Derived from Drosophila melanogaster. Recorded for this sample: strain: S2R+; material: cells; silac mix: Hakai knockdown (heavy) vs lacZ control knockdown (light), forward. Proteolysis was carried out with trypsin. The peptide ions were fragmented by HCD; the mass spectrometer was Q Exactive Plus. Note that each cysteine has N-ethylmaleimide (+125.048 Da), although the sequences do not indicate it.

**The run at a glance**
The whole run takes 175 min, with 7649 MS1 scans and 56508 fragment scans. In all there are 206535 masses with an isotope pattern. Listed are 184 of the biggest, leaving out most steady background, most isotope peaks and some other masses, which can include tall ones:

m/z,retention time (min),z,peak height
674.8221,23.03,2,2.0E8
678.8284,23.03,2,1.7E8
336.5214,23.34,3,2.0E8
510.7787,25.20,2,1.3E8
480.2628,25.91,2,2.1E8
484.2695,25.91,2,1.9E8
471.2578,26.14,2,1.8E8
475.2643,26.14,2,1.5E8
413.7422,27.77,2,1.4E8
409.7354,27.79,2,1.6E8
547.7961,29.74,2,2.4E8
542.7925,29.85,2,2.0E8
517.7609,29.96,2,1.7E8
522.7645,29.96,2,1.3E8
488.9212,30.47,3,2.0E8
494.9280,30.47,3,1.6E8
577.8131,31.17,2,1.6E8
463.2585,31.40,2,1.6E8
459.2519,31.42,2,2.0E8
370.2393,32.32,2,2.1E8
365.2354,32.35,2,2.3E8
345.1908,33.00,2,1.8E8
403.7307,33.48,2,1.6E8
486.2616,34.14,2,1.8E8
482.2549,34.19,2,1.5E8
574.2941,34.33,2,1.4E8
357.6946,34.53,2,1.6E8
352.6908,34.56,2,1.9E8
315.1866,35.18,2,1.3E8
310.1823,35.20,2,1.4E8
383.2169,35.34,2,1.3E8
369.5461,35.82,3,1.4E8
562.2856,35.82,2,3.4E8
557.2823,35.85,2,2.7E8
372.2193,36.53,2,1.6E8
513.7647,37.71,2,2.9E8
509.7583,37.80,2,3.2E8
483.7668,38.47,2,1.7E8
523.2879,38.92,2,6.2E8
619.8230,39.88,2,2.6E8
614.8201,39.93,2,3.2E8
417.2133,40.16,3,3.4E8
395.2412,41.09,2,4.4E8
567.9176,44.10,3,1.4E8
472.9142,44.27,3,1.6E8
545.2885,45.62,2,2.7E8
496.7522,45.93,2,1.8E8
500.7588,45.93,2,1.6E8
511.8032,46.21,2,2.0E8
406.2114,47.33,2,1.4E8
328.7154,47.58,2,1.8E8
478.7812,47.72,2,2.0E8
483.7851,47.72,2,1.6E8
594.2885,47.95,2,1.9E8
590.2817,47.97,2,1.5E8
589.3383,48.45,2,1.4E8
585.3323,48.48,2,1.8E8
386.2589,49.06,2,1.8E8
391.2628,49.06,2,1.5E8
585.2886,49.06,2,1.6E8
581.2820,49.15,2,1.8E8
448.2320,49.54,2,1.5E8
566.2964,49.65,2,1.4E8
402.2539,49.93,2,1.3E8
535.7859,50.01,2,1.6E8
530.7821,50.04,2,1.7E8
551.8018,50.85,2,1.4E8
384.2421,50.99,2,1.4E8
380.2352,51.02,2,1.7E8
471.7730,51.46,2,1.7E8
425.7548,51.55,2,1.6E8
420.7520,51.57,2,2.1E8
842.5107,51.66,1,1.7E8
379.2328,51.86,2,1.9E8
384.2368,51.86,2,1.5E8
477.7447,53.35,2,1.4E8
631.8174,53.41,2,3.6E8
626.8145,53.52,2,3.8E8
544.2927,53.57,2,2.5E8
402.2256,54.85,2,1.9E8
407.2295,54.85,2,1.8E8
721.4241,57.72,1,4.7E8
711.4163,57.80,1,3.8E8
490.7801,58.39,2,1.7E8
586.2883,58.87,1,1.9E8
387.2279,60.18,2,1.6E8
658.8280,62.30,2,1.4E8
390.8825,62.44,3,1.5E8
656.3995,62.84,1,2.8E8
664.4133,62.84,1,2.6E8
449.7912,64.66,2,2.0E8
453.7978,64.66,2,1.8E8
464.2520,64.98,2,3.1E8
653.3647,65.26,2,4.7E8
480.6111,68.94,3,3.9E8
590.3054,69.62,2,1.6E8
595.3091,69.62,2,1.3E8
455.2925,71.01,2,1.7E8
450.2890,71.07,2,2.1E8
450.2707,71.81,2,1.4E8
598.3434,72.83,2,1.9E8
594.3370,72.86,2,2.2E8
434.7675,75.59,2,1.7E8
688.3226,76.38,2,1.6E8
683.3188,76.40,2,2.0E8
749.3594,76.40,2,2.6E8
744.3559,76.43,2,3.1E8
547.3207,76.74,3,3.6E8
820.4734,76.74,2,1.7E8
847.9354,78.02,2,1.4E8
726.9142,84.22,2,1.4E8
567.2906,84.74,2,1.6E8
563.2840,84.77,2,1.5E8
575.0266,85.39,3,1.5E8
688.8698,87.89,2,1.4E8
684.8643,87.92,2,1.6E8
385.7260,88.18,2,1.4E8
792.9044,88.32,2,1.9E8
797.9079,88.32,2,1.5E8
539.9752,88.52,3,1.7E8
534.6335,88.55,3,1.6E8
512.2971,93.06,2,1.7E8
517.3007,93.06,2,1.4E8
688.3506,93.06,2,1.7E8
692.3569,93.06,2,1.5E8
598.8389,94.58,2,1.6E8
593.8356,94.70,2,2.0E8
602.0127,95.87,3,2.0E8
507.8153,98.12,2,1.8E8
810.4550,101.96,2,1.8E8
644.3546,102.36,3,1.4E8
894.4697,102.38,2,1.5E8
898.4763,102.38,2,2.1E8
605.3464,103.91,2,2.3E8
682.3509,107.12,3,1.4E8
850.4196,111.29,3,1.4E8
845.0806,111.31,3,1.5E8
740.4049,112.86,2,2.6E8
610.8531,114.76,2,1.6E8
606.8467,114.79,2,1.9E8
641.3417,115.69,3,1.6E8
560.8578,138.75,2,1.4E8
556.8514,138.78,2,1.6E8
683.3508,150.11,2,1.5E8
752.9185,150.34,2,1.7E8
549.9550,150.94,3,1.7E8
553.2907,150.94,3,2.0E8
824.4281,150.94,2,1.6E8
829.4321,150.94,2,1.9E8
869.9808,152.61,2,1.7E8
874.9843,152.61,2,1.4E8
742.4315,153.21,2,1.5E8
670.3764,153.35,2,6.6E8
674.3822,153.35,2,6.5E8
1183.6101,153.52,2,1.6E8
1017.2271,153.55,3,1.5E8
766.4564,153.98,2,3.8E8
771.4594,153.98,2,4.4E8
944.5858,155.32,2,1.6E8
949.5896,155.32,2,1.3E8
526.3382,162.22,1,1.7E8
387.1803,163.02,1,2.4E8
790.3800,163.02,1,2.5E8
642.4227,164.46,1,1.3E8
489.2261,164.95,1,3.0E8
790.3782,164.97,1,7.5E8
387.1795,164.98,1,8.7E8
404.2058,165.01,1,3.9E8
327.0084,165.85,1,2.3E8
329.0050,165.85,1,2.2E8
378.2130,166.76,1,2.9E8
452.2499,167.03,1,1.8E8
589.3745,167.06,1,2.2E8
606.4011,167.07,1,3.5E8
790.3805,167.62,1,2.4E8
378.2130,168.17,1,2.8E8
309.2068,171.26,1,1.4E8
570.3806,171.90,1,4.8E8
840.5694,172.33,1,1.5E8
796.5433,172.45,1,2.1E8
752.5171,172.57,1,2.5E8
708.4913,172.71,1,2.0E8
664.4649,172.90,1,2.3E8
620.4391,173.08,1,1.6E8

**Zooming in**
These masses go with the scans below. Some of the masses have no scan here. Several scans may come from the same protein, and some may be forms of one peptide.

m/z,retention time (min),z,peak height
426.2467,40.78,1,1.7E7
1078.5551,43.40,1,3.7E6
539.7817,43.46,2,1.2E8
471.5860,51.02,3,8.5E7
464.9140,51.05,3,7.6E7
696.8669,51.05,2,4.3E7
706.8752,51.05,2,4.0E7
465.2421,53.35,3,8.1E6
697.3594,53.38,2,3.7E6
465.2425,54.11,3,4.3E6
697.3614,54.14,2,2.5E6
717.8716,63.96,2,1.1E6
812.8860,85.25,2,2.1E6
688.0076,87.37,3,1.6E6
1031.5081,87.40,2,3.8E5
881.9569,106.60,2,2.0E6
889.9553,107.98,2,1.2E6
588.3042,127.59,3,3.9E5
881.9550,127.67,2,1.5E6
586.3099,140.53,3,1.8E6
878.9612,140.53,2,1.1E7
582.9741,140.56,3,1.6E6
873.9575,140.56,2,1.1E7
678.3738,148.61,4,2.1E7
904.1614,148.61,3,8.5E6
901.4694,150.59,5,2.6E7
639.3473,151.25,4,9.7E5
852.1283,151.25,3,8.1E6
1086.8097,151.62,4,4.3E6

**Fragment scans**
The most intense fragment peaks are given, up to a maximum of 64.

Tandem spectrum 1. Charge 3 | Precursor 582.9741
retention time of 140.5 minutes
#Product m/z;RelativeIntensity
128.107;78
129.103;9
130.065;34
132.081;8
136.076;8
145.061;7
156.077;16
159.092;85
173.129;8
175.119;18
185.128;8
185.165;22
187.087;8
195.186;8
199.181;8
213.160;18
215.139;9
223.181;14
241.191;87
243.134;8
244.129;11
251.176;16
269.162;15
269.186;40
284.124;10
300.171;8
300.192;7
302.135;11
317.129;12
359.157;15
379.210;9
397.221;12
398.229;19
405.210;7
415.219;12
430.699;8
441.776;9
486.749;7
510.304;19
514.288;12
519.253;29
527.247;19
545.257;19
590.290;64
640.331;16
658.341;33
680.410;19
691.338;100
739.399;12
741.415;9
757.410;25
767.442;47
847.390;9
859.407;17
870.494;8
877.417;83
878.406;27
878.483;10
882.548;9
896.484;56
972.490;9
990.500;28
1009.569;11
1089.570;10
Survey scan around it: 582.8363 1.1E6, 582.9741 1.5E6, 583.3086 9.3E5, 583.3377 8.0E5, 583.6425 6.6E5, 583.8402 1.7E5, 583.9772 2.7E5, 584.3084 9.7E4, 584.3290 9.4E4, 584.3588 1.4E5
Putative peptide: SGVDSVIVLWTANTER
Match confidence: 99%
Protein: Inositol-3-phosphate synthase (Inos, O97477)
What each peak is: 175.12 = y1, 405.21 = y3, 519.25 = y4, 590.29 = y5, 691.34 = y6, 877.42 = y7, 990.50 = y8, 1089.57 = y9, 145.06 = b2, 244.13 = b3, 359.16 = b4, 545.26 = b6, 658.34 = b7, 757.41 = b8, 870.49 = b9, 859.41 = y7-18, 430.70 = y7-17^2, 972.49 = y8-18, 486.75 = y8-18^2, 527.25 = b6-18, 640.33 = b7-18, 739.40 = b8-18, 185.17 = int VI-28, 213.16 = int VI, 284.12 = int VDS-18, 300.17 = int LW, 300.19 = int SVI, 302.14 = int VDS, 415.22 = int DSVI, 159.09 = W immonium

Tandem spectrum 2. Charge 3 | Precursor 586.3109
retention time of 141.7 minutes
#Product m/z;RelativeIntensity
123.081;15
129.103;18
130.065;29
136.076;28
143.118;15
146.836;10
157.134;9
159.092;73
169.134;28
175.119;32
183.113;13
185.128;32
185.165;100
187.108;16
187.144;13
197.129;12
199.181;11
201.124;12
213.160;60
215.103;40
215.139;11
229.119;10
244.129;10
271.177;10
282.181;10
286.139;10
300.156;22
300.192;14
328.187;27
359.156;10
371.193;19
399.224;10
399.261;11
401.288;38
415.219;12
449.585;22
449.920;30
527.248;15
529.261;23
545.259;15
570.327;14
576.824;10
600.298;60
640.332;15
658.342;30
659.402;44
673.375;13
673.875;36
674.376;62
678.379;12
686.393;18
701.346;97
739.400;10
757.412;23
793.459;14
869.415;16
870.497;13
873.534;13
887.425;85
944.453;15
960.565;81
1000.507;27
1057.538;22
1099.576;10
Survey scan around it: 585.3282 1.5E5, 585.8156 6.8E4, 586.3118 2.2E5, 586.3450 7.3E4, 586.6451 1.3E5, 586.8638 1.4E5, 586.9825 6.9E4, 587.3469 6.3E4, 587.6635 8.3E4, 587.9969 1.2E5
Against scan 1, this peptide measures about 10.01 Da heavier. The peaks in common include that scan's b3, b4, b6, b7, b8 and b9. Moved by the same mass: scan 1's y1 to 185.13, y3 to 415.22, y4 to 529.26, y5 to 600.30, y6 to 701.35.
Putative peptide: SGVDSVIVLWTANTER[Label:13C(6)15N(4)]
Match confidence: 99%
Protein: Inositol-3-phosphate synthase (Inos, O97477)
What each peak is: 185.13 = y1, 415.22 = y3, 529.26 = y4, 600.30 = y5, 701.35 = y6, 887.43 = y7, 1000.51 = y8, 1099.58 = y9, 244.13 = b3, 359.16 = b4, 545.26 = b6, 658.34 = b7, 757.41 = b8, 870.50 = b9, 869.42 = y7-18, 527.25 = b6-18, 640.33 = b7-18, 739.40 = b8-18, 282.18 = int SVI-18, 300.19 = int SVI, 399.26 = int SVIV, 159.09 = W immonium

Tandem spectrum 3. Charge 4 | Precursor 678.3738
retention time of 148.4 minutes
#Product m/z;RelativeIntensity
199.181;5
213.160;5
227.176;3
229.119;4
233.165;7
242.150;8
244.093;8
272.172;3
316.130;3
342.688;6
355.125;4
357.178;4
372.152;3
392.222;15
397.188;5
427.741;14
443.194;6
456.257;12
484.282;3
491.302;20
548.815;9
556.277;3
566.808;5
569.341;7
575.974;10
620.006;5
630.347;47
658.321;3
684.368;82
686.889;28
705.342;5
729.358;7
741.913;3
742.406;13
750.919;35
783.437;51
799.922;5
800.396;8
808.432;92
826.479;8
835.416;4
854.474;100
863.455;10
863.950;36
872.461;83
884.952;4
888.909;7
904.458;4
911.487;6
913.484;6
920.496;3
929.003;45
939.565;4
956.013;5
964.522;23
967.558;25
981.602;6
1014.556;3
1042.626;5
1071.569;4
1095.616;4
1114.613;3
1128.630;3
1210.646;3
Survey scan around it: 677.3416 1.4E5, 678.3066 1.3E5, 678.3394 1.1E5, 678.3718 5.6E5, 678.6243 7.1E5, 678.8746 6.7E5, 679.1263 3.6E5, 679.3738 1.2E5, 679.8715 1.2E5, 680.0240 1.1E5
Putative peptide: RAEVLDVALQDQIYDQLAQLRPR
Match confidence: 99%
Protein: Inositol-3-phosphate synthase (Inos, O97477)
What each peak is: 272.17 = y2, 981.60 = y8, 491.30 = y8^2, 548.82 = y9^2, 630.35 = y10^2, 686.89 = y11^2, 750.92 = y12^2, 808.43 = y13^2, 872.46 = y14^2, 929.00 = y15^2, 964.52 = y16^2, 1071.57 = y18^2, 456.26 = b4, 569.34 = b5, 684.37 = b6, 342.69 = b6^2, 783.44 = b7, 392.22 = b7^2, 854.47 = b8, 427.74 = b8^2, 967.56 = b9, 484.28 = b9^2, 1095.62 = b10, 1210.65 = b11, 741.91 = y12-18^2, 742.41 = y12-17^2, 799.92 = y13-17^2, 863.46 = y14-18^2, 863.95 = y14-17^2, 920.50 = y15-17^2, 956.01 = y16-17^2, 826.48 = a8, 939.57 = a9, 213.16 = int VL, 229.12 = int EV, 242.15 = int LQ, 244.09 = int QD, 357.18 = int LQD, 372.15 = int QDQ

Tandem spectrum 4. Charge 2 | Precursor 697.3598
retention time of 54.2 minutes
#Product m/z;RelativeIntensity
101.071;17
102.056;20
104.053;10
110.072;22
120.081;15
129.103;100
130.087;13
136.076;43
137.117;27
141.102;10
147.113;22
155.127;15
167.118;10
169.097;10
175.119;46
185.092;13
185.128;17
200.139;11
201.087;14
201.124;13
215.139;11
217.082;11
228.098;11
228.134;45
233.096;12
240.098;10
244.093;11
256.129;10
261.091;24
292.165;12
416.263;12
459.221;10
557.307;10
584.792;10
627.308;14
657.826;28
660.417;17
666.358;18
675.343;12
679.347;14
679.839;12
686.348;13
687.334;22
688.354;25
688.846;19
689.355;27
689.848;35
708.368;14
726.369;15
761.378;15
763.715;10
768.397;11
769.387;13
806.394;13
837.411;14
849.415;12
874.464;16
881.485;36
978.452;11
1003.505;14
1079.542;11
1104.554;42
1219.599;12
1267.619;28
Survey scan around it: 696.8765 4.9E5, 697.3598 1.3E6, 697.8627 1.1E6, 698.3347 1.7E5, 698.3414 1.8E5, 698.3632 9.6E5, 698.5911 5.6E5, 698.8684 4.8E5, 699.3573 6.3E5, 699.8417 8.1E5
Putative peptide: GTRLEQ[Deamidated]YEQIR
Match confidence: 99%
Protein: Inositol-3-phosphate synthase (Inos, O97477)
What each peak is: 175.12 = y1, 416.26 = y3, 708.37 = y5, 837.41 = y6, 1079.54 = y8, 557.31 = b5, 686.35 = b6, 849.42 = b7, 978.45 = b8, 1219.60 = b10, 688.35 = prec-18^2, 688.85 = prec-17^2, 101.07 = Q immonium, 102.06 = E immonium, 136.08 = Y immonium

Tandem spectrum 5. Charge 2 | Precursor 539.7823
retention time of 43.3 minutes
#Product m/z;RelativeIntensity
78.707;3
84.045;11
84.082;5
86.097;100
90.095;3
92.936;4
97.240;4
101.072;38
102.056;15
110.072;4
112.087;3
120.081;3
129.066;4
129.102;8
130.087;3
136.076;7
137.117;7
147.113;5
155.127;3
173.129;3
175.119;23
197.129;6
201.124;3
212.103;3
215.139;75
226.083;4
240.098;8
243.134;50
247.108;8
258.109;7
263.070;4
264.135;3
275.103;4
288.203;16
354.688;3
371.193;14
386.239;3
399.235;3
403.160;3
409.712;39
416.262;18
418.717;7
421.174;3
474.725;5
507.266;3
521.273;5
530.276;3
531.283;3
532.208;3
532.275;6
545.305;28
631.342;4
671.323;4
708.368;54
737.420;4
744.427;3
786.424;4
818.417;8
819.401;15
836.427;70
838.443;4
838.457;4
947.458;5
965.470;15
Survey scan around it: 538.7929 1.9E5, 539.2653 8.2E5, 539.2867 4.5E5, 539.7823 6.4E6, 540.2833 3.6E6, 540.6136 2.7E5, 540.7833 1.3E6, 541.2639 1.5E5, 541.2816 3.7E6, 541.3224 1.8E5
Compared with scan 4, this peptide measures about 315.15 Da lighter. The peaks in common include that scan's y1, y3 and y5. Moved by the same mass: that scan's b6 to 371.19 (b3 here).
Putative peptide: LEQYEQIR
Match confidence: 99%
Protein: Inositol-3-phosphate synthase (Inos, O97477)
What each peak is: 175.12 = y1, 288.20 = y2, 416.26 = y3, 545.31 = y4, 708.37 = y5, 354.69 = y5^2, 836.43 = y6, 418.72 = y6^2, 965.47 = y7, 243.13 = b2, 371.19 = b3, 399.24 = y3-17, 818.42 = y6-18, 819.40 = y6-17, 409.71 = y6-18^2, 947.46 = y7-18, 474.73 = y7-17^2, 215.14 = a2, 240.10 = int EQ-18, 258.11 = int EQ, 403.16 = int EQY-18, 421.17 = int EQY, 84.05 = E-18 immonium, 86.10 = L/I immonium, 101.07 = Q immonium, 102.06 = E immonium, 112.09 = R-17 immonium, 136.08 = Y immonium

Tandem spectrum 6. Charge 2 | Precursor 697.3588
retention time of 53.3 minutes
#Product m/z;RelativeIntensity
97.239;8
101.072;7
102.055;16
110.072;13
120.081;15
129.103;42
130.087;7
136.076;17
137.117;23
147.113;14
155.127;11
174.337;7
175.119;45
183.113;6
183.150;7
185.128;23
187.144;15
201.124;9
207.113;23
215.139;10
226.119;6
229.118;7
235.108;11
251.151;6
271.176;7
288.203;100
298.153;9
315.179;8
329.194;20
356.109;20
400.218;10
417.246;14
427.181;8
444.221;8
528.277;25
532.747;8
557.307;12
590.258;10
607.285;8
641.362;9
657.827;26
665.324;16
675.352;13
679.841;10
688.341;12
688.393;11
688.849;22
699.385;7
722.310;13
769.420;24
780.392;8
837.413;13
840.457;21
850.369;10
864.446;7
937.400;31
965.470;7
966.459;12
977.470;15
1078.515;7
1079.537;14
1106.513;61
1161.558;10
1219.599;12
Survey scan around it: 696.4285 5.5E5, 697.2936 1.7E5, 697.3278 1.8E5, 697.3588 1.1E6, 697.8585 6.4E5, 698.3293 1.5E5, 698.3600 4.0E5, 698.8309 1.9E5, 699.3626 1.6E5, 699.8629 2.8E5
Same precursor as scan 4. A modification may sit on another residue here, which would move the fragments between the two sites. Recurring here: scan 4's b5, b10, y1, y6 and y8.
Putative peptide: GTRLEQYEQ[Deamidated]IR
Match confidence: 99%
Protein: Inositol-3-phosphate synthase (Inos, O97477)
What each peak is: 175.12 = y1, 288.20 = y2, 417.25 = y3, 837.41 = y6, 966.46 = y7, 1079.54 = y8, 315.18 = b3, 557.31 = b5, 977.47 = b8, 1106.51 = b9, 1219.60 = b10, 271.18 = y2-17, 400.22 = y3-17, 528.28 = y4-18, 298.15 = b3-17, 1078.52 = a9, 688.85 = prec-17^2, 101.07 = Q immonium, 102.06 = E immonium, 136.08 = Y immonium

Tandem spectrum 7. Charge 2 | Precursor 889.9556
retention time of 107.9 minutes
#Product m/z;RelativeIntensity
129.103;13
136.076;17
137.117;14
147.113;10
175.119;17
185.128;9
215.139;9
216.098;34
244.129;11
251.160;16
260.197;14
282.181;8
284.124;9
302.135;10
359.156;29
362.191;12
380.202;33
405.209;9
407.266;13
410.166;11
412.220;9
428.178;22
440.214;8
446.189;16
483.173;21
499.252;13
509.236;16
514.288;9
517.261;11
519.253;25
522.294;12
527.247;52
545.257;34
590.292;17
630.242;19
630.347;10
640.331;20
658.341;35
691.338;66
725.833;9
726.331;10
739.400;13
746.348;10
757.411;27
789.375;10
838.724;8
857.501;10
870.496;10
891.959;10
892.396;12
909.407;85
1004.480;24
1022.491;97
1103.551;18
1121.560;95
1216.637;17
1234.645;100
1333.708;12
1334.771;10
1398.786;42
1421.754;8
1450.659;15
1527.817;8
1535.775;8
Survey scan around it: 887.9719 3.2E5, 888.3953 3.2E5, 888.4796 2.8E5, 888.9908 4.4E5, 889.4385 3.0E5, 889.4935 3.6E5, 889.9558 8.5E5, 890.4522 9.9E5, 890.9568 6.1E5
Against scan 1, this peptide measures about 32.00 Da heavier. The peaks in common include that scan's b7, b8, b9, y1, y3, y4, y5 and y6. Shifted by that mass: that scan's y7 to 909.41, y8 to 1022.49, y9 to 1121.56.
Putative peptide: SGVDSVIVLW[Dioxidation]TANTER
Match confidence: 90%
Protein: Inositol-3-phosphate synthase (Inos, O97477)
What each peak is: 175.12 = y1, 405.21 = y3, 519.25 = y4, 590.29 = y5, 691.34 = y6, 909.41 = y7, 1022.49 = y8, 1121.56 = y9, 1234.65 = y10, 1333.71 = y11, 1535.78 = y13, 244.13 = b3, 359.16 = b4, 446.19 = b5, 545.26 = b6, 658.34 = b7, 757.41 = b8, 870.50 = b9, 1004.48 = y8-18, 1103.55 = y9-18, 1216.64 = y10-18, 428.18 = b5-18, 527.25 = b6-18, 640.33 = b7-18, 739.40 = b8-18, 517.26 = a6, 630.35 = a7, 216.10 = int NT, 284.12 = int VDS-18, 302.14 = int VDS

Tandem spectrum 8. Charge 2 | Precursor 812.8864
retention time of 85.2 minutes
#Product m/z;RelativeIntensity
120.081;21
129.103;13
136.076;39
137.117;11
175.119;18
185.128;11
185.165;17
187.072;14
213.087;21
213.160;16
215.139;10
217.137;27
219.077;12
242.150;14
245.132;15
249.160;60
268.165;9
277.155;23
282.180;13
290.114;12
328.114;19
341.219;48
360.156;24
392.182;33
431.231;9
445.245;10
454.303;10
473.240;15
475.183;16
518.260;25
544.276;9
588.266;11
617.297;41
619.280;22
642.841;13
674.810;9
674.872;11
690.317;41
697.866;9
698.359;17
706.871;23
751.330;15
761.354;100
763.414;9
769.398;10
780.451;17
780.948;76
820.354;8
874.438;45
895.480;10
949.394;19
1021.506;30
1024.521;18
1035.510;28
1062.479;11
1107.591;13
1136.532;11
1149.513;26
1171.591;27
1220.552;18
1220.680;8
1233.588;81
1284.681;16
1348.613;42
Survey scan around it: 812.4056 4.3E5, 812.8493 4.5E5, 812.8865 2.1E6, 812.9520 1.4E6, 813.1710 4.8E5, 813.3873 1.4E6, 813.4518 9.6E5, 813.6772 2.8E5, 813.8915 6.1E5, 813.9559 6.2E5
Putative peptide: IYDPDFIAANQSDR
Match confidence: 99%
Protein: Inositol-3-phosphate synthase (Inos, O97477)
What each peak is: 175.12 = y1, 619.28 = y5, 690.32 = y6, 761.35 = y7, 874.44 = y8, 1021.51 = y9, 1136.53 = y10, 1233.59 = y11, 617.30 = y11^2, 1348.61 = y12, 674.81 = y12^2, 277.16 = b2, 392.18 = b3, 751.33 = b6, 360.16 = y3-17, 249.16 = a2, 185.13 = int IA, 213.09 = int DP, 328.11 = int DPD, 473.24 = int PDFI, 475.18 = int DPDF, 544.28 = int PDFIA, 120.08 = F immonium, 136.08 = Y immonium

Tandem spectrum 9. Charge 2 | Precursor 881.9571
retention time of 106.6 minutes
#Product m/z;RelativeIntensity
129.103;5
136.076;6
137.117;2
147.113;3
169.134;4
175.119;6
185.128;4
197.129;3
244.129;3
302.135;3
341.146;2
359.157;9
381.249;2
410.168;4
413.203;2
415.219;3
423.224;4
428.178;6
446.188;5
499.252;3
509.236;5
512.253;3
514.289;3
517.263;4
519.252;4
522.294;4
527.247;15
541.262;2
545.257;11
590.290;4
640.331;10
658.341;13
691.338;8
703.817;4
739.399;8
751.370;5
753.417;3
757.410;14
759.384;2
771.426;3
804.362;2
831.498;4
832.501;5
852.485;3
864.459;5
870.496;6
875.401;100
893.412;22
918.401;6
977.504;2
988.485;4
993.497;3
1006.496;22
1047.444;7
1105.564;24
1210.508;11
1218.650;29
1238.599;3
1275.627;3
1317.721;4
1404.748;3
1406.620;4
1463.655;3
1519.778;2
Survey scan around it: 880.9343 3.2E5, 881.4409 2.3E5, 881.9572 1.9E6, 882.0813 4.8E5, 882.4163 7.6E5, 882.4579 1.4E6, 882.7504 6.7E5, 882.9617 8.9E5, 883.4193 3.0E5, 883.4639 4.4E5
Against scan 1, this peptide measures about 16.00 Da heavier. Shared peaks include scan 1's b6, b7, b8, b9, y1, y4, y5 and y6. Shifted by that mass: scan 1's y7 to 893.41, y8 to 1006.50, y9 to 1105.56.
Putative peptide: SGVDSVIVLW[Oxidation]TANTER
Match confidence: 90%
Protein: Inositol-3-phosphate synthase (Inos, O97477)
What each peak is: 175.12 = y1, 519.25 = y4, 590.29 = y5, 691.34 = y6, 893.41 = y7, 1006.50 = y8, 1105.56 = y9, 1218.65 = y10, 1317.72 = y11, 1404.75 = y12, 1519.78 = y13, 244.13 = b3, 359.16 = b4, 446.19 = b5, 545.26 = b6, 658.34 = b7, 757.41 = b8, 870.50 = b9, 875.40 = y7-18, 988.49 = y8-18, 341.15 = b4-18, 428.18 = b5-18, 527.25 = b6-18, 640.33 = b7-18, 739.40 = b8-18, 852.49 = b9-18, 517.26 = a6, 302.14 = int VDS, 415.22 = int DSVI

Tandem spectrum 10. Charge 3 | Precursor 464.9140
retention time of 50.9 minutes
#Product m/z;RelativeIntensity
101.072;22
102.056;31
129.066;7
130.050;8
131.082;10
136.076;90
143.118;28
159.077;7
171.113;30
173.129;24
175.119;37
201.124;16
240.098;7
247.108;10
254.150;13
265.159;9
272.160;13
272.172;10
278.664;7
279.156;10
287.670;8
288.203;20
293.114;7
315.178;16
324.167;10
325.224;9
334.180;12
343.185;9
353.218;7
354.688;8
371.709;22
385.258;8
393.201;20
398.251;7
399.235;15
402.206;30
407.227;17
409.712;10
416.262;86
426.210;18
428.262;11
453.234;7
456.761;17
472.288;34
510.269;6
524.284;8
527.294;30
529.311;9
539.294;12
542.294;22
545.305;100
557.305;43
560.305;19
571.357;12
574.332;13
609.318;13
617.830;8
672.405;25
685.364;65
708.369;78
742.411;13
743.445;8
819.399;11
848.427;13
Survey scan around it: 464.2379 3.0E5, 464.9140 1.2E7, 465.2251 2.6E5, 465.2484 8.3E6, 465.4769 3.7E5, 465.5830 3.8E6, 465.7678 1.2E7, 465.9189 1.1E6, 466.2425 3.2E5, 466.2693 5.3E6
Compared with scan 6, this peptide measures about 0.98 Da lighter. Recurring here: that scan's b3, b5, y1 and y2. Moved by the same mass: scan 6's y3 to 416.26.
Putative peptide: GTRLEQYEQIR
Match confidence: 99%
Protein: Inositol-3-phosphate synthase (Inos, O97477)
What each peak is: 175.12 = y1, 288.20 = y2, 416.26 = y3, 545.31 = y4, 708.37 = y5, 354.69 = y5^2, 617.83 = y9^2, 159.08 = b2, 315.18 = b3, 428.26 = b4, 557.31 = b5, 279.16 = b5^2, 685.36 = b6, 343.19 = b6^2, 848.43 = b7, 398.25 = y3-18, 399.24 = y3-17, 527.29 = y4-18, 819.40 = y6-17, 409.71 = y6-18^2, 609.32 = y9-17^2, 539.29 = b5-18, 334.18 = b6-18^2, 131.08 = a2, 529.31 = a5, 293.11 = int YE, 101.07 = Q immonium, 102.06 = E immonium, 136.08 = Y immonium

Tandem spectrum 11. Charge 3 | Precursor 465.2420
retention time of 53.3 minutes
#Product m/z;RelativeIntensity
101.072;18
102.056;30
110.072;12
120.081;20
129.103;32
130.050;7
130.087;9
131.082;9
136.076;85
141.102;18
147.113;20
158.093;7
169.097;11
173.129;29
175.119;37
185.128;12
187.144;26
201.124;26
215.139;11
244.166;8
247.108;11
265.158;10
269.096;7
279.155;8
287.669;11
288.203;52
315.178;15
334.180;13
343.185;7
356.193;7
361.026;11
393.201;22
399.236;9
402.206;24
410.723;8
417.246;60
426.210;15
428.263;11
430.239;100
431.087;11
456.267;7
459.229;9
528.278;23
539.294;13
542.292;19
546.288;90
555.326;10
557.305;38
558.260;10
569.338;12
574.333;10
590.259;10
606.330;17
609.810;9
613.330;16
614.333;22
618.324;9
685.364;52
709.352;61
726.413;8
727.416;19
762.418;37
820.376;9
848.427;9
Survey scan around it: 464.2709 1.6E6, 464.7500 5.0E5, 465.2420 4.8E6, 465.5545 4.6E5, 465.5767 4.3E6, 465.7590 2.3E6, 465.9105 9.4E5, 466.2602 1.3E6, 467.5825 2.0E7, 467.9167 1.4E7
Same neutral mass as scan 6, at another charge and at about the same time. The peaks in common include that scan's b3, b5, y1, y2 and y3.
Putative peptide: GTRLEQYEQ[Deamidated]IR
Match confidence: 99%
Protein: Inositol-3-phosphate synthase (Inos, O97477)
What each peak is: 175.12 = y1, 288.20 = y2, 417.25 = y3, 546.29 = y4, 709.35 = y5, 618.32 = y9^2, 315.18 = b3, 158.09 = b3^2, 428.26 = b4, 557.31 = b5, 279.16 = b5^2, 685.36 = b6, 343.19 = b6^2, 848.43 = b7, 399.24 = y3-18, 528.28 = y4-18, 609.81 = y9-17^2, 539.29 = b5-18, 334.18 = b6-18^2, 131.08 = a2, 101.07 = Q immonium, 102.06 = E immonium, 136.08 = Y immonium

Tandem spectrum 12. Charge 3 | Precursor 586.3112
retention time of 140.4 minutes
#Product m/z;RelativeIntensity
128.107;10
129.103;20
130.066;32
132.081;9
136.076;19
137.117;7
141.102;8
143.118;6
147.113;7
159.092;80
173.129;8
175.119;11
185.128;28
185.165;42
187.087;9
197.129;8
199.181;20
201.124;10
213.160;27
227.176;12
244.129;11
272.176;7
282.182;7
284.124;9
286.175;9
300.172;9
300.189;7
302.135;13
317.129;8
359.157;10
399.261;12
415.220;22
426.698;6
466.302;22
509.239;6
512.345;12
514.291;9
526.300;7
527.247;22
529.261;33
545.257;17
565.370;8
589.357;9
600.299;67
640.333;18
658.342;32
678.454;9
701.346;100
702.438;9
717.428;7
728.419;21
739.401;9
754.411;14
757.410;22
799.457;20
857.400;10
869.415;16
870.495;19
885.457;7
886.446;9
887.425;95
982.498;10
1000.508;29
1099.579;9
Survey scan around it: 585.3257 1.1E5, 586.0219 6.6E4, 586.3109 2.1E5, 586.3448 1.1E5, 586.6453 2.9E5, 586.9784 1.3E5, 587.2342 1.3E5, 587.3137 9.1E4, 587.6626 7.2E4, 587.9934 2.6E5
Same precursor as scan 2. Shared peaks include that scan's y1, y3, y4, y5, y6, y7, y8 and y9.
Putative peptide: SGVDSVIVLWTANTER[Label:13C(6)15N(4)]
Match confidence: 99%
Protein: Inositol-3-phosphate synthase (Inos, O97477)
What each peak is: 185.13 = y1, 415.22 = y3, 529.26 = y4, 600.30 = y5, 701.35 = y6, 887.43 = y7, 1000.51 = y8, 1099.58 = y9, 244.13 = b3, 359.16 = b4, 545.26 = b6, 658.34 = b7, 757.41 = b8, 870.50 = b9, 869.42 = y7-18, 982.50 = y8-18, 527.25 = b6-18, 640.33 = b7-18, 739.40 = b8-18, 185.17 = int VI-28, 213.16 = int VI, 272.18 = int LW-28, 284.12 = int VDS-18, 300.17 = int LW, 302.14 = int VDS, 399.26 = int SVIV, 159.09 = W immonium

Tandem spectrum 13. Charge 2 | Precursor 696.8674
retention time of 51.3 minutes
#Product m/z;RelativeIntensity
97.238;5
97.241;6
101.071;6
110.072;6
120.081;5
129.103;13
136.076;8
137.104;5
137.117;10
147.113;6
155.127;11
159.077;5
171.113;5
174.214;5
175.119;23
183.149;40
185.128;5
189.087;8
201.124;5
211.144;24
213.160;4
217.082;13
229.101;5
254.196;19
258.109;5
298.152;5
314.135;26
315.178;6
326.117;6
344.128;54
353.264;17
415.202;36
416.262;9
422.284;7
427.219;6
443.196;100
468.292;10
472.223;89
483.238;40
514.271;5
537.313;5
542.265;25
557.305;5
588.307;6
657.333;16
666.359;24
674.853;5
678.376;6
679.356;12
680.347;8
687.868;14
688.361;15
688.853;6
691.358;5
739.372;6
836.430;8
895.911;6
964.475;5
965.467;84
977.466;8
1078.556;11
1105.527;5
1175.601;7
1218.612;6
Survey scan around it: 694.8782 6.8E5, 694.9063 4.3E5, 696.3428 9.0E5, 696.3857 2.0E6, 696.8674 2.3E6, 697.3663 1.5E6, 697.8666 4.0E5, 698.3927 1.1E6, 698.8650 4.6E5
The same neutral mass as scan 10, at another charge and at about the same time. Shared peaks include scan 10's b2, b3, b5, y1 and y3.
Putative peptide: GTRLEQYEQIR
Match confidence: 99%
Protein: Inositol-3-phosphate synthase (Inos, O97477)
What each peak is: 175.12 = y1, 416.26 = y3, 836.43 = y6, 965.47 = y7, 483.24 = y7^2, 1078.56 = y8, 159.08 = b2, 315.18 = b3, 557.31 = b5, 977.47 = b8, 1105.53 = b9, 1218.61 = b10, 298.15 = b3-17, 101.07 = Q immonium, 136.08 = Y immonium

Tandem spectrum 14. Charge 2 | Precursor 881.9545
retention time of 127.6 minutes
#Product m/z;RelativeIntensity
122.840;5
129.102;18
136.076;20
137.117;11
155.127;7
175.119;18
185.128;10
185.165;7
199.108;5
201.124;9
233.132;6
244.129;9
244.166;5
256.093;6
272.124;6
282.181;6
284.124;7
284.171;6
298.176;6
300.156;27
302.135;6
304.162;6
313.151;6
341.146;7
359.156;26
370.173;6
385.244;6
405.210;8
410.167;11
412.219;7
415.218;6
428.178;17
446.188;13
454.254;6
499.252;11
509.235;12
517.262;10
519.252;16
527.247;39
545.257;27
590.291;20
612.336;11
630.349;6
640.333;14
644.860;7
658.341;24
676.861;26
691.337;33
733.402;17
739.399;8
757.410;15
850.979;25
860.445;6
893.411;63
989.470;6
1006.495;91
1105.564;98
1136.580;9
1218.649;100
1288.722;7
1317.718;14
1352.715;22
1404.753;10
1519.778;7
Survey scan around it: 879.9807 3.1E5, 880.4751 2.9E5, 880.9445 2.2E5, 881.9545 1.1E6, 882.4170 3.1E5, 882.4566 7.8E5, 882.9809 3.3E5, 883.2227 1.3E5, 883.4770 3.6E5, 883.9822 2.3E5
The same precursor as scan 9, but 21 min later. Shared peaks include scan 9's y6, y7, y8, y9, y10, y11, y12 and y13.
Putative peptide: SGVDSVIVLW[Oxidation]TANTER
Match confidence: 90%
Protein: Inositol-3-phosphate synthase (Inos, O97477)
What each peak is: 175.12 = y1, 304.16 = y2, 405.21 = y3, 519.25 = y4, 590.29 = y5, 691.34 = y6, 893.41 = y7, 1006.50 = y8, 1105.56 = y9, 1218.65 = y10, 1317.72 = y11, 1404.75 = y12, 1519.78 = y13, 244.13 = b3, 359.16 = b4, 446.19 = b5, 545.26 = b6, 658.34 = b7, 757.41 = b8, 989.47 = y8-17, 341.15 = b4-18, 428.18 = b5-18, 527.25 = b6-18, 640.33 = b7-18, 739.40 = b8-18, 517.26 = a6, 630.35 = a7, 272.12 = int GVD, 284.12 = int VDS-18, 302.14 = int VDS, 415.22 = int DSVI

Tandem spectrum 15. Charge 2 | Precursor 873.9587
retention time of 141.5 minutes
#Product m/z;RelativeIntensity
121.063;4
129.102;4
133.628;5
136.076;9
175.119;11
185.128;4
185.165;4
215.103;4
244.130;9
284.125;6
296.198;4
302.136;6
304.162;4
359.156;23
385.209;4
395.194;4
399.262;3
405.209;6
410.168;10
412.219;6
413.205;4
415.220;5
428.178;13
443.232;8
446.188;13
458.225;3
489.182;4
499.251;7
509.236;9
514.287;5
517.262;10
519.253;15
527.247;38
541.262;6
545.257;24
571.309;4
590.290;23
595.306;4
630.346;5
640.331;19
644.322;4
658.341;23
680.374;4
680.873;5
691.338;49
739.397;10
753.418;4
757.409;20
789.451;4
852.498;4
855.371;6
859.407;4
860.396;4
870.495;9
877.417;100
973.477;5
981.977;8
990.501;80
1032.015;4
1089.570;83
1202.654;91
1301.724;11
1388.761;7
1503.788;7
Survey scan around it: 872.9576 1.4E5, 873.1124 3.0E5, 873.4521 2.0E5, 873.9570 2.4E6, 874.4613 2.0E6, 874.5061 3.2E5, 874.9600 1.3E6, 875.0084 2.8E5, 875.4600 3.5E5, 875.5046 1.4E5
The same neutral mass as scan 1, at another charge. Recurring here: that scan's y1, y3, y4, y5, y6, y7, y8 and y9.
Putative peptide: SGVDSVIVLWTANTER
Match confidence: 99%
Protein: Inositol-3-phosphate synthase (Inos, O97477)
What each peak is: 175.12 = y1, 304.16 = y2, 405.21 = y3, 519.25 = y4, 590.29 = y5, 691.34 = y6, 877.42 = y7, 990.50 = y8, 1089.57 = y9, 1202.65 = y10, 1301.72 = y11, 1388.76 = y12, 1503.79 = y13, 244.13 = b3, 359.16 = b4, 446.19 = b5, 545.26 = b6, 658.34 = b7, 757.41 = b8, 870.50 = b9, 859.41 = y7-18, 860.40 = y7-17, 973.48 = y8-17, 428.18 = b5-18, 527.25 = b6-18, 640.33 = b7-18, 739.40 = b8-18, 517.26 = a6, 630.35 = a7, 215.10 = int VD, 284.13 = int VDS-18, 302.14 = int VDS, 399.26 = int SVIV, 415.22 = int DSVI

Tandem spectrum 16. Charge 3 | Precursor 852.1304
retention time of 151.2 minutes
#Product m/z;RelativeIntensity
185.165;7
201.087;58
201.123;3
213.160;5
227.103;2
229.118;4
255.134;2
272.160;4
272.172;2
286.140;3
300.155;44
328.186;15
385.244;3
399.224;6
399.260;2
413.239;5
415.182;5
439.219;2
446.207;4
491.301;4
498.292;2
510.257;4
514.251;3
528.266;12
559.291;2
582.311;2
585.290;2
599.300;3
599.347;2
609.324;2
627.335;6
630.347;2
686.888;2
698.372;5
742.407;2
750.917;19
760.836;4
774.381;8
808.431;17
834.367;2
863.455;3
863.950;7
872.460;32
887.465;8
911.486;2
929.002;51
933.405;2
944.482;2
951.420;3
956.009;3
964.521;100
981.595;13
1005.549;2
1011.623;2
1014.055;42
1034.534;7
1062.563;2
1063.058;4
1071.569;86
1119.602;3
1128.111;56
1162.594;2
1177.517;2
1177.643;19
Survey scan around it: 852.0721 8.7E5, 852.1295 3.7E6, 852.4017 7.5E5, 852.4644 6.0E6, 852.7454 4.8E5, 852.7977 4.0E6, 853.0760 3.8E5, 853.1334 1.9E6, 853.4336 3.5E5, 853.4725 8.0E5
Relative to scan 3, the neutral mass is about 156.10 Da lighter. Shared peaks include that scan's y10^2, y11^2, y12^2, y13^2, y14^2, y15^2, y16^2 and y18^2. Moved by the same mass: that scan's b4 to 300.16 (b3 here), b5 to 413.24 (b4 here), b6 to 528.27 (b5 here), b7 to 627.34 (b6 here), b8 to 698.37 (b7 here).
Putative peptide: AEVLDVALQDQIYDQLAQLRPR
Match confidence: 99%
Protein: Inositol-3-phosphate synthase (Inos, O97477)
What each peak is: 272.17 = y2, 981.60 = y8, 491.30 = y8^2, 630.35 = y10^2, 686.89 = y11^2, 750.92 = y12^2, 808.43 = y13^2, 872.46 = y14^2, 929.00 = y15^2, 964.52 = y16^2, 1014.06 = y17^2, 1071.57 = y18^2, 1128.11 = y19^2, 1177.64 = y20^2, 201.09 = b2, 300.16 = b3, 413.24 = b4, 528.27 = b5, 627.34 = b6, 698.37 = b7, 742.41 = y12-17^2, 863.46 = y14-18^2, 863.95 = y14-17^2, 956.01 = y16-17^2, 1005.55 = y17-17^2, 1062.56 = y18-18^2, 1063.06 = y18-17^2, 1119.60 = y19-17^2, 510.26 = b5-18, 609.32 = b6-18, 272.16 = a3, 385.24 = a4, 185.17 = int VL-28, 201.12 = int EV-28, 213.16 = int VL, 229.12 = int EV, 286.14 = int DVA, 328.19 = int VLD, 399.22 = int LDVA

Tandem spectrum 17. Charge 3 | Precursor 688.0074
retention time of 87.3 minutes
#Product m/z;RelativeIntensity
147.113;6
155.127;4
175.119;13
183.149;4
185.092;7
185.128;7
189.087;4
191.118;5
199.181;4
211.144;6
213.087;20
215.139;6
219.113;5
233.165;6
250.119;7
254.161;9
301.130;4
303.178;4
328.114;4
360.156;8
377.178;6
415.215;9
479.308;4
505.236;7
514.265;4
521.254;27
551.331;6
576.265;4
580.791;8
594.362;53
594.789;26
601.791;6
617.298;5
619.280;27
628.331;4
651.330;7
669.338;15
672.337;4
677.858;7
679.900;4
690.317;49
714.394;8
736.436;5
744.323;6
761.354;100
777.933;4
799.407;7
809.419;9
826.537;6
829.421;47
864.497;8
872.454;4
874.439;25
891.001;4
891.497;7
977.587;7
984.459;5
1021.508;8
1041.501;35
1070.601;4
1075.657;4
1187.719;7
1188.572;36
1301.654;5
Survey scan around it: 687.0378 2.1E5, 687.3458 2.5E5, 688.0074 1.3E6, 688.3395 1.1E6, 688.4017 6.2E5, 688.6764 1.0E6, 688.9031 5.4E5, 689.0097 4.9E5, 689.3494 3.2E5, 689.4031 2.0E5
Compared with scan 8, the neutral mass is about 437.24 Da heavier. The peaks in common include scan 8's y1, y5, y6, y7, y8, y9 and y11^2. Shifted by that mass: scan 8's b2 to 714.39 (b6 here), b3 to 829.42 (b7 here), b6 to 1188.57 (b10 here).
Putative peptide: PRPSIYDPDFIAANQSDR
Match confidence: 99%
Protein: Inositol-3-phosphate synthase (Inos, O97477)
What each peak is: 175.12 = y1, 377.18 = y3, 505.24 = y4, 619.28 = y5, 690.32 = y6, 761.35 = y7, 874.44 = y8, 1021.51 = y9, 617.30 = y11^2, 254.16 = b2, 551.33 = b5, 714.39 = b6, 829.42 = b7, 415.22 = b7^2, 1041.50 = b9, 521.25 = b9^2, 1188.57 = b10, 594.79 = b10^2, 1301.65 = b11, 651.33 = b11^2, 360.16 = y3-17, 744.32 = y7-17, 185.09 = int PS, 185.13 = int IA, 213.09 = int DP, 328.11 = int DPD, 576.27 = int PSIYD

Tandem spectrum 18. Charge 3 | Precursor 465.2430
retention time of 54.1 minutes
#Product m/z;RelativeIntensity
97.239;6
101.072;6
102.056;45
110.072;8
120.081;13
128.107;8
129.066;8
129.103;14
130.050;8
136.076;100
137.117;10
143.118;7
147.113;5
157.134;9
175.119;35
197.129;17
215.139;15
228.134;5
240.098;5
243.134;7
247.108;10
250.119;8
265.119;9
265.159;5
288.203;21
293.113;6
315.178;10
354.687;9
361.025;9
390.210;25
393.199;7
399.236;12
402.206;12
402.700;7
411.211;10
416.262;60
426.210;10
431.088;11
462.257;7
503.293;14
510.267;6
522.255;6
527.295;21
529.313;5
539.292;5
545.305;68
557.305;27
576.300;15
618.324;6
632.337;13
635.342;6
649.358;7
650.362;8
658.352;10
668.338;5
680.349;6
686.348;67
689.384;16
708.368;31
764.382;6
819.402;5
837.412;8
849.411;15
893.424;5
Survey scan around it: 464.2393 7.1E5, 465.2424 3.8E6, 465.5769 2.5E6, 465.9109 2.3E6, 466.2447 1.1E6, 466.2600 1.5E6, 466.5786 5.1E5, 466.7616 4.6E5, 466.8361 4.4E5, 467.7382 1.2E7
Same neutral mass as scan 4, at another charge and at about the same time. Recurring here: that scan's b5, b6, b7, y1, y3, y5 and y6.
Putative peptide: GTRLEQ[Deamidated]YEQIR
Match confidence: 99%
Protein: Inositol-3-phosphate synthase (Inos, O97477)
What each peak is: 175.12 = y1, 288.20 = y2, 416.26 = y3, 545.31 = y4, 708.37 = y5, 354.69 = y5^2, 837.41 = y6, 618.32 = y9^2, 315.18 = b3, 557.31 = b5, 686.35 = b6, 849.41 = b7, 399.24 = y3-17, 527.30 = y4-18, 819.40 = y6-18, 539.29 = b5-18, 668.34 = b6-18, 529.31 = a5, 658.35 = a6, 215.14 = int LE-28, 243.13 = int LE, 265.12 = int Q[Deamidated]Y-28, 293.11 = int Q[Deamidated]Y, 101.07 = Q immonium, 102.06 = E immonium, 136.08 = Y immonium

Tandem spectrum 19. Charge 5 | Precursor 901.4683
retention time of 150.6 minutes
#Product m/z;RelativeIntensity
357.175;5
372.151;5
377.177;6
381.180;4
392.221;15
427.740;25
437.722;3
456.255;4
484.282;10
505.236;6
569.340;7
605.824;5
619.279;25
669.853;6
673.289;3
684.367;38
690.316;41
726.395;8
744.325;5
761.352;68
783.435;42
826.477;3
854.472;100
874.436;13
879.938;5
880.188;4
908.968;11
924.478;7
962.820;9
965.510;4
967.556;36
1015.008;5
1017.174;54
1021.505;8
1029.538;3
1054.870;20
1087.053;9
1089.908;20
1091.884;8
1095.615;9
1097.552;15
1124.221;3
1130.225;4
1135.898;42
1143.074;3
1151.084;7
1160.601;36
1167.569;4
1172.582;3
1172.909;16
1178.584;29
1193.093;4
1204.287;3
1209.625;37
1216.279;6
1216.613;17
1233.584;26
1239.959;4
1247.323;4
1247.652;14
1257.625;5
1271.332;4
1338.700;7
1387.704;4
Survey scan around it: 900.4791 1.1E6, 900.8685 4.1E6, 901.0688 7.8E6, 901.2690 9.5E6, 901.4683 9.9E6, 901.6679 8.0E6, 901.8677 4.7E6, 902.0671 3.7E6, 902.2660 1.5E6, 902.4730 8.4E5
Putative peptide: RAEVLDVALQDQIYDQLAQLRPRPSIYDPDFIAANQSDR selected as M+3
Match confidence: 95%
Protein: Inositol-3-phosphate synthase (Inos, O97477)
What each peak is: 377.18 = y3, 505.24 = y4, 619.28 = y5, 690.32 = y6, 761.35 = y7, 381.18 = y7^2, 874.44 = y8, 437.72 = y8^2, 1021.51 = y9, 1233.58 = y11, 924.48 = y24^3, 962.82 = y25^3, 1017.17 = y26^3, 1054.87 = y27^3, 1097.55 = y28^3, 1135.90 = y29^3, 1178.58 = y30^3, 1216.28 = y31^3, 1239.96 = y32^3, 456.26 = b4, 569.34 = b5, 684.37 = b6, 783.44 = b7, 392.22 = b7^2, 854.47 = b8, 427.74 = b8^2, 967.56 = b9, 484.28 = b9^2, 1095.62 = b10, 605.82 = b11^2, 1338.70 = b12, 669.85 = b12^2, 726.40 = b13^2, 1089.91 = b28^3, 1160.60 = b30^3, 1209.63 = b31^3, 1247.32 = b32^3, 673.29 = y6-17, 744.33 = y7-17, 826.48 = a8, 357.18 = int LQD, 372.15 = int QDQ, 1216.61 = y31^3 iso1, 1247.65 = b32^3 iso1

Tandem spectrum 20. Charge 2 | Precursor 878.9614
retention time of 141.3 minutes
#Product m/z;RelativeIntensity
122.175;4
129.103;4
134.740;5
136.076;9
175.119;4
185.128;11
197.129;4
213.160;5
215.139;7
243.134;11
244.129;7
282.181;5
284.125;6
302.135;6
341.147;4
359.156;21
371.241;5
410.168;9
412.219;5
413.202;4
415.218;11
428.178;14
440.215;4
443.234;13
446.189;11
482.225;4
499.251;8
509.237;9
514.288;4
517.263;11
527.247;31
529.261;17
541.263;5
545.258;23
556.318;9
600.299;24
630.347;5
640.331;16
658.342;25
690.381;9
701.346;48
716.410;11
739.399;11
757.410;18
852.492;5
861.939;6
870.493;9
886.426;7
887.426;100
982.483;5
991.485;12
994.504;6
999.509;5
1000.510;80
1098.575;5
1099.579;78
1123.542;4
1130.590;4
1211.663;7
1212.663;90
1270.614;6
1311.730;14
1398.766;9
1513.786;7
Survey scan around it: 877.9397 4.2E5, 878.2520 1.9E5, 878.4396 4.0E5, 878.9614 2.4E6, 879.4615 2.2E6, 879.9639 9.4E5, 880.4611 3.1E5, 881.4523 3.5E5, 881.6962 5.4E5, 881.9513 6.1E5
Same neutral mass as scan 2, in a different charge state and at about the same time. Shared peaks include scan 2's y1, y3, y4, y5, y6, y7, y8 and y9.
Putative peptide: SGVDSVIVLWTANTER[Label:13C(6)15N(4)]
Match confidence: 99%
Protein: Inositol-3-phosphate synthase (Inos, O97477)
What each peak is: 185.13 = y1, 415.22 = y3, 529.26 = y4, 600.30 = y5, 701.35 = y6, 887.43 = y7, 1000.51 = y8, 1099.58 = y9, 1212.66 = y10, 1311.73 = y11, 1398.77 = y12, 1513.79 = y13, 244.13 = b3, 359.16 = b4, 446.19 = b5, 545.26 = b6, 658.34 = b7, 757.41 = b8, 870.49 = b9, 341.15 = b4-18, 428.18 = b5-18, 527.25 = b6-18, 640.33 = b7-18, 739.40 = b8-18, 852.49 = b9-18, 517.26 = a6, 630.35 = a7, 213.16 = int VI, 284.13 = int VDS-18, 302.14 = int VDS

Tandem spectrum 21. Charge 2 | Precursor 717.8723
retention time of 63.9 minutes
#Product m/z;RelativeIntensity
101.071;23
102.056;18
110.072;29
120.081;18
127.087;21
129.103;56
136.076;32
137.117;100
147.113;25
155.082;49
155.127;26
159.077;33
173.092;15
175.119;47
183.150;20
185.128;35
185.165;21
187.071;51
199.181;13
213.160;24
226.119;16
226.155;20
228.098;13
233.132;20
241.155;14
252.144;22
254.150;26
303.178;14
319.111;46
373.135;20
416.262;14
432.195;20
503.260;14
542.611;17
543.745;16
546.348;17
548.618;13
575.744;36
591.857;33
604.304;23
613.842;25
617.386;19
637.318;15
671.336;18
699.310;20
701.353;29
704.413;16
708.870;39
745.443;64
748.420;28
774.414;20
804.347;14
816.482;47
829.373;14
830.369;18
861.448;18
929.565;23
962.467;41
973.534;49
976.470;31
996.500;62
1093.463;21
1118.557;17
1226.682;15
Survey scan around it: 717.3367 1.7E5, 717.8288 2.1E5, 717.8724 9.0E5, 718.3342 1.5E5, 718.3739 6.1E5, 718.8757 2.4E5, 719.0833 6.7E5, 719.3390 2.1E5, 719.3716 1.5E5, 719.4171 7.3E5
Putative peptide: unidentified

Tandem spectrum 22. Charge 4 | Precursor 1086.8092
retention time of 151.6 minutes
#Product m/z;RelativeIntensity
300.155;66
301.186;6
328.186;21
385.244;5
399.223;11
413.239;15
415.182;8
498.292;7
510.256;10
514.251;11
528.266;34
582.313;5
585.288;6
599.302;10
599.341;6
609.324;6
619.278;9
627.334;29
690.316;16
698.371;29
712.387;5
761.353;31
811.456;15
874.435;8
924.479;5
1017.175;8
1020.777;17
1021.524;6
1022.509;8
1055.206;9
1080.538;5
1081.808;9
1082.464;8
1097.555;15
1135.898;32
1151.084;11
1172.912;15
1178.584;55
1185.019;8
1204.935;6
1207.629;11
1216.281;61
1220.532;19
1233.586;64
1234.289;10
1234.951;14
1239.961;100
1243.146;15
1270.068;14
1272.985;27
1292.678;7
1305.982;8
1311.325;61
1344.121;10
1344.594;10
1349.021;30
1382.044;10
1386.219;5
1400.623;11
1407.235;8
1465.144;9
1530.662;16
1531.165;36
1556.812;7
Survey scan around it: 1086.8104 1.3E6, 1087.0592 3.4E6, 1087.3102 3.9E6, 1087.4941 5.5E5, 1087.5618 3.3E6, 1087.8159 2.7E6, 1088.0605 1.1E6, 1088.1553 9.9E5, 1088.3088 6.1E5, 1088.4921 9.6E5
Compared with scan 16, this peptide measures about 1789.84 Da heavier. Recurring here: scan 16's b3, b4, b5, b6 and b7. Shifted by that mass, divided by the ion's charge: that scan's y8^2 to 1386.22 (y24^2 here).
Putative peptide: AEVLDVALQDQIYDQLAQLRPRPSIYDPDFIAANQSDR
Match confidence: 90%
Protein: Inositol-3-phosphate synthase (Inos, O97477)
What each peak is: 619.28 = y5, 690.32 = y6, 761.35 = y7, 874.44 = y8, 1233.59 = y11, 1386.22 = y24^2, 924.48 = y24^3, 1017.18 = y26^3, 1097.56 = y28^3, 1135.90 = y29^3, 1178.58 = y30^3, 1216.28 = y31^3, 1239.96 = y32^3, 1272.99 = y33^3, 1311.33 = y34^3, 1349.02 = y35^3, 1382.04 = y36^3, 300.16 = b3, 413.24 = b4, 528.27 = b5, 627.33 = b6, 698.37 = b7, 811.46 = b8, 510.26 = b5-18, 609.32 = b6-18, 385.24 = a4, 599.34 = a6, 328.19 = int VLD, 399.22 = int LDVA

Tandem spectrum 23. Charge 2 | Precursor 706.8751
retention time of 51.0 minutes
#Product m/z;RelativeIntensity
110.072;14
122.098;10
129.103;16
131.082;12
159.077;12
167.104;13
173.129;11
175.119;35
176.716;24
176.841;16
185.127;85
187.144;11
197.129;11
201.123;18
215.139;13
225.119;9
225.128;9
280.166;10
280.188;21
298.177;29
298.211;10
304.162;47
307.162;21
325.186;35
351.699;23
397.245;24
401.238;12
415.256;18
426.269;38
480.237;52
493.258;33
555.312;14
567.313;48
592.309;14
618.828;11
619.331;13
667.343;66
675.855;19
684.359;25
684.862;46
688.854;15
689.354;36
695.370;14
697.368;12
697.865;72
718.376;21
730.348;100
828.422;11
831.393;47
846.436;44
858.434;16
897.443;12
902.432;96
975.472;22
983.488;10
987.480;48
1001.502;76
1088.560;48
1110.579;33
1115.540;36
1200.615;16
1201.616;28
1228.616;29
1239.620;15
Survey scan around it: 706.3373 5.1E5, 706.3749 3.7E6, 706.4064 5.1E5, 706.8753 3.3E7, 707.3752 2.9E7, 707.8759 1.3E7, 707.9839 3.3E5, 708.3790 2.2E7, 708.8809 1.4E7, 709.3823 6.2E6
Putative peptide: GTR[Label:13C(6)15N(4)]LEQYEQIR[Label:13C(6)15N(4)]
Match confidence: 99%
Protein: Inositol-3-phosphate synthase (Inos, O97477)
What each peak is: 185.13 = y1, 298.21 = y2, 426.27 = y3, 555.31 = y4, 718.38 = y5, 846.44 = y6, 975.47 = y7, 1088.56 = y8, 159.08 = b2, 325.19 = b3, 567.31 = b5, 695.37 = b6, 858.43 = b7, 987.48 = b8, 1115.54 = b9, 1228.62 = b10, 828.42 = y6-18, 618.83 = y9-18^2, 619.33 = y9-17^2, 131.08 = a2, 697.87 = prec-18^2

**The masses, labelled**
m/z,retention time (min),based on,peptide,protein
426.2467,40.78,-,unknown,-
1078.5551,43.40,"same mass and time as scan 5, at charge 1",LEQYEQIR,Inos
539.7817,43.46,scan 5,LEQYEQIR,Inos
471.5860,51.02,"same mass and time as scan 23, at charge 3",GTR[Label:13C(6)15N(4)]LEQYEQIR[Label:13C(6)15N(4)],Inos
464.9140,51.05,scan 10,GTRLEQYEQIR,Inos
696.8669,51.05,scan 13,GTRLEQYEQIR,Inos
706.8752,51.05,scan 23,GTR[Label:13C(6)15N(4)]LEQYEQIR[Label:13C(6)15N(4)],Inos
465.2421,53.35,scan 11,GTRLEQYEQ[Deamidated]IR,Inos
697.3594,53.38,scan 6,GTRLEQYEQ[Deamidated]IR,Inos
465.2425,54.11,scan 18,GTRLEQ[Deamidated]YEQIR,Inos
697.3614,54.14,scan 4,GTRLEQ[Deamidated]YEQIR,Inos
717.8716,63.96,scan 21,unknown,-
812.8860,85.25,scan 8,IYDPDFIAANQSDR,Inos
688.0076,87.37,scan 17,PRPSIYDPDFIAANQSDR,Inos
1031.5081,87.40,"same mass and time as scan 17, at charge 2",PRPSIYDPDFIAANQSDR,Inos
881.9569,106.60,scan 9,SGVDSVIVLW[Oxidation]TANTER,Inos
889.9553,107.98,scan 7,SGVDSVIVLW[Dioxidation]TANTER,Inos
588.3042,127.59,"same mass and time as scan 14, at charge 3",SGVDSVIVLW[Oxidation]TANTER,Inos
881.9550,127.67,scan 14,SGVDSVIVLW[Oxidation]TANTER,Inos
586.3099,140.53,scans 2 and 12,SGVDSVIVLWTANTER[Label:13C(6)15N(4)],Inos
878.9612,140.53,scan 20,SGVDSVIVLWTANTER[Label:13C(6)15N(4)],Inos
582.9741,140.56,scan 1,SGVDSVIVLWTANTER,Inos
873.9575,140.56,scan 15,SGVDSVIVLWTANTER,Inos
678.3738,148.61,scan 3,RAEVLDVALQDQIYDQLAQLRPR,Inos
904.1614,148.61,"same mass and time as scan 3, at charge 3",RAEVLDVALQDQIYDQLAQLRPR,Inos
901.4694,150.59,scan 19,RAEVLDVALQDQIYDQLAQLRPRPSIYDPDFIAANQSDR selected as M+3,Inos
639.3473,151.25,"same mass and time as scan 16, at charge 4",AEVLDVALQDQIYDQLAQLRPR,Inos
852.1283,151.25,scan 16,AEVLDVALQDQIYDQLAQLRPR,Inos
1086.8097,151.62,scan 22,AEVLDVALQDQIYDQLAQLRPRPSIYDPDFIAANQSDR,Inos

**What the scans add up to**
- Scans 1, 2, 3, 4, 5, 6, 7, 8, 9, 10, 11, 12, 13, 14, 15, 16, 17, 18, 19, 20, 22 and 23: 9 peptides of Inositol-3-phosphate synthase (Inos, O97477). These scans cover residues 156-194, 201-211 and 221-236 of its 565 residues.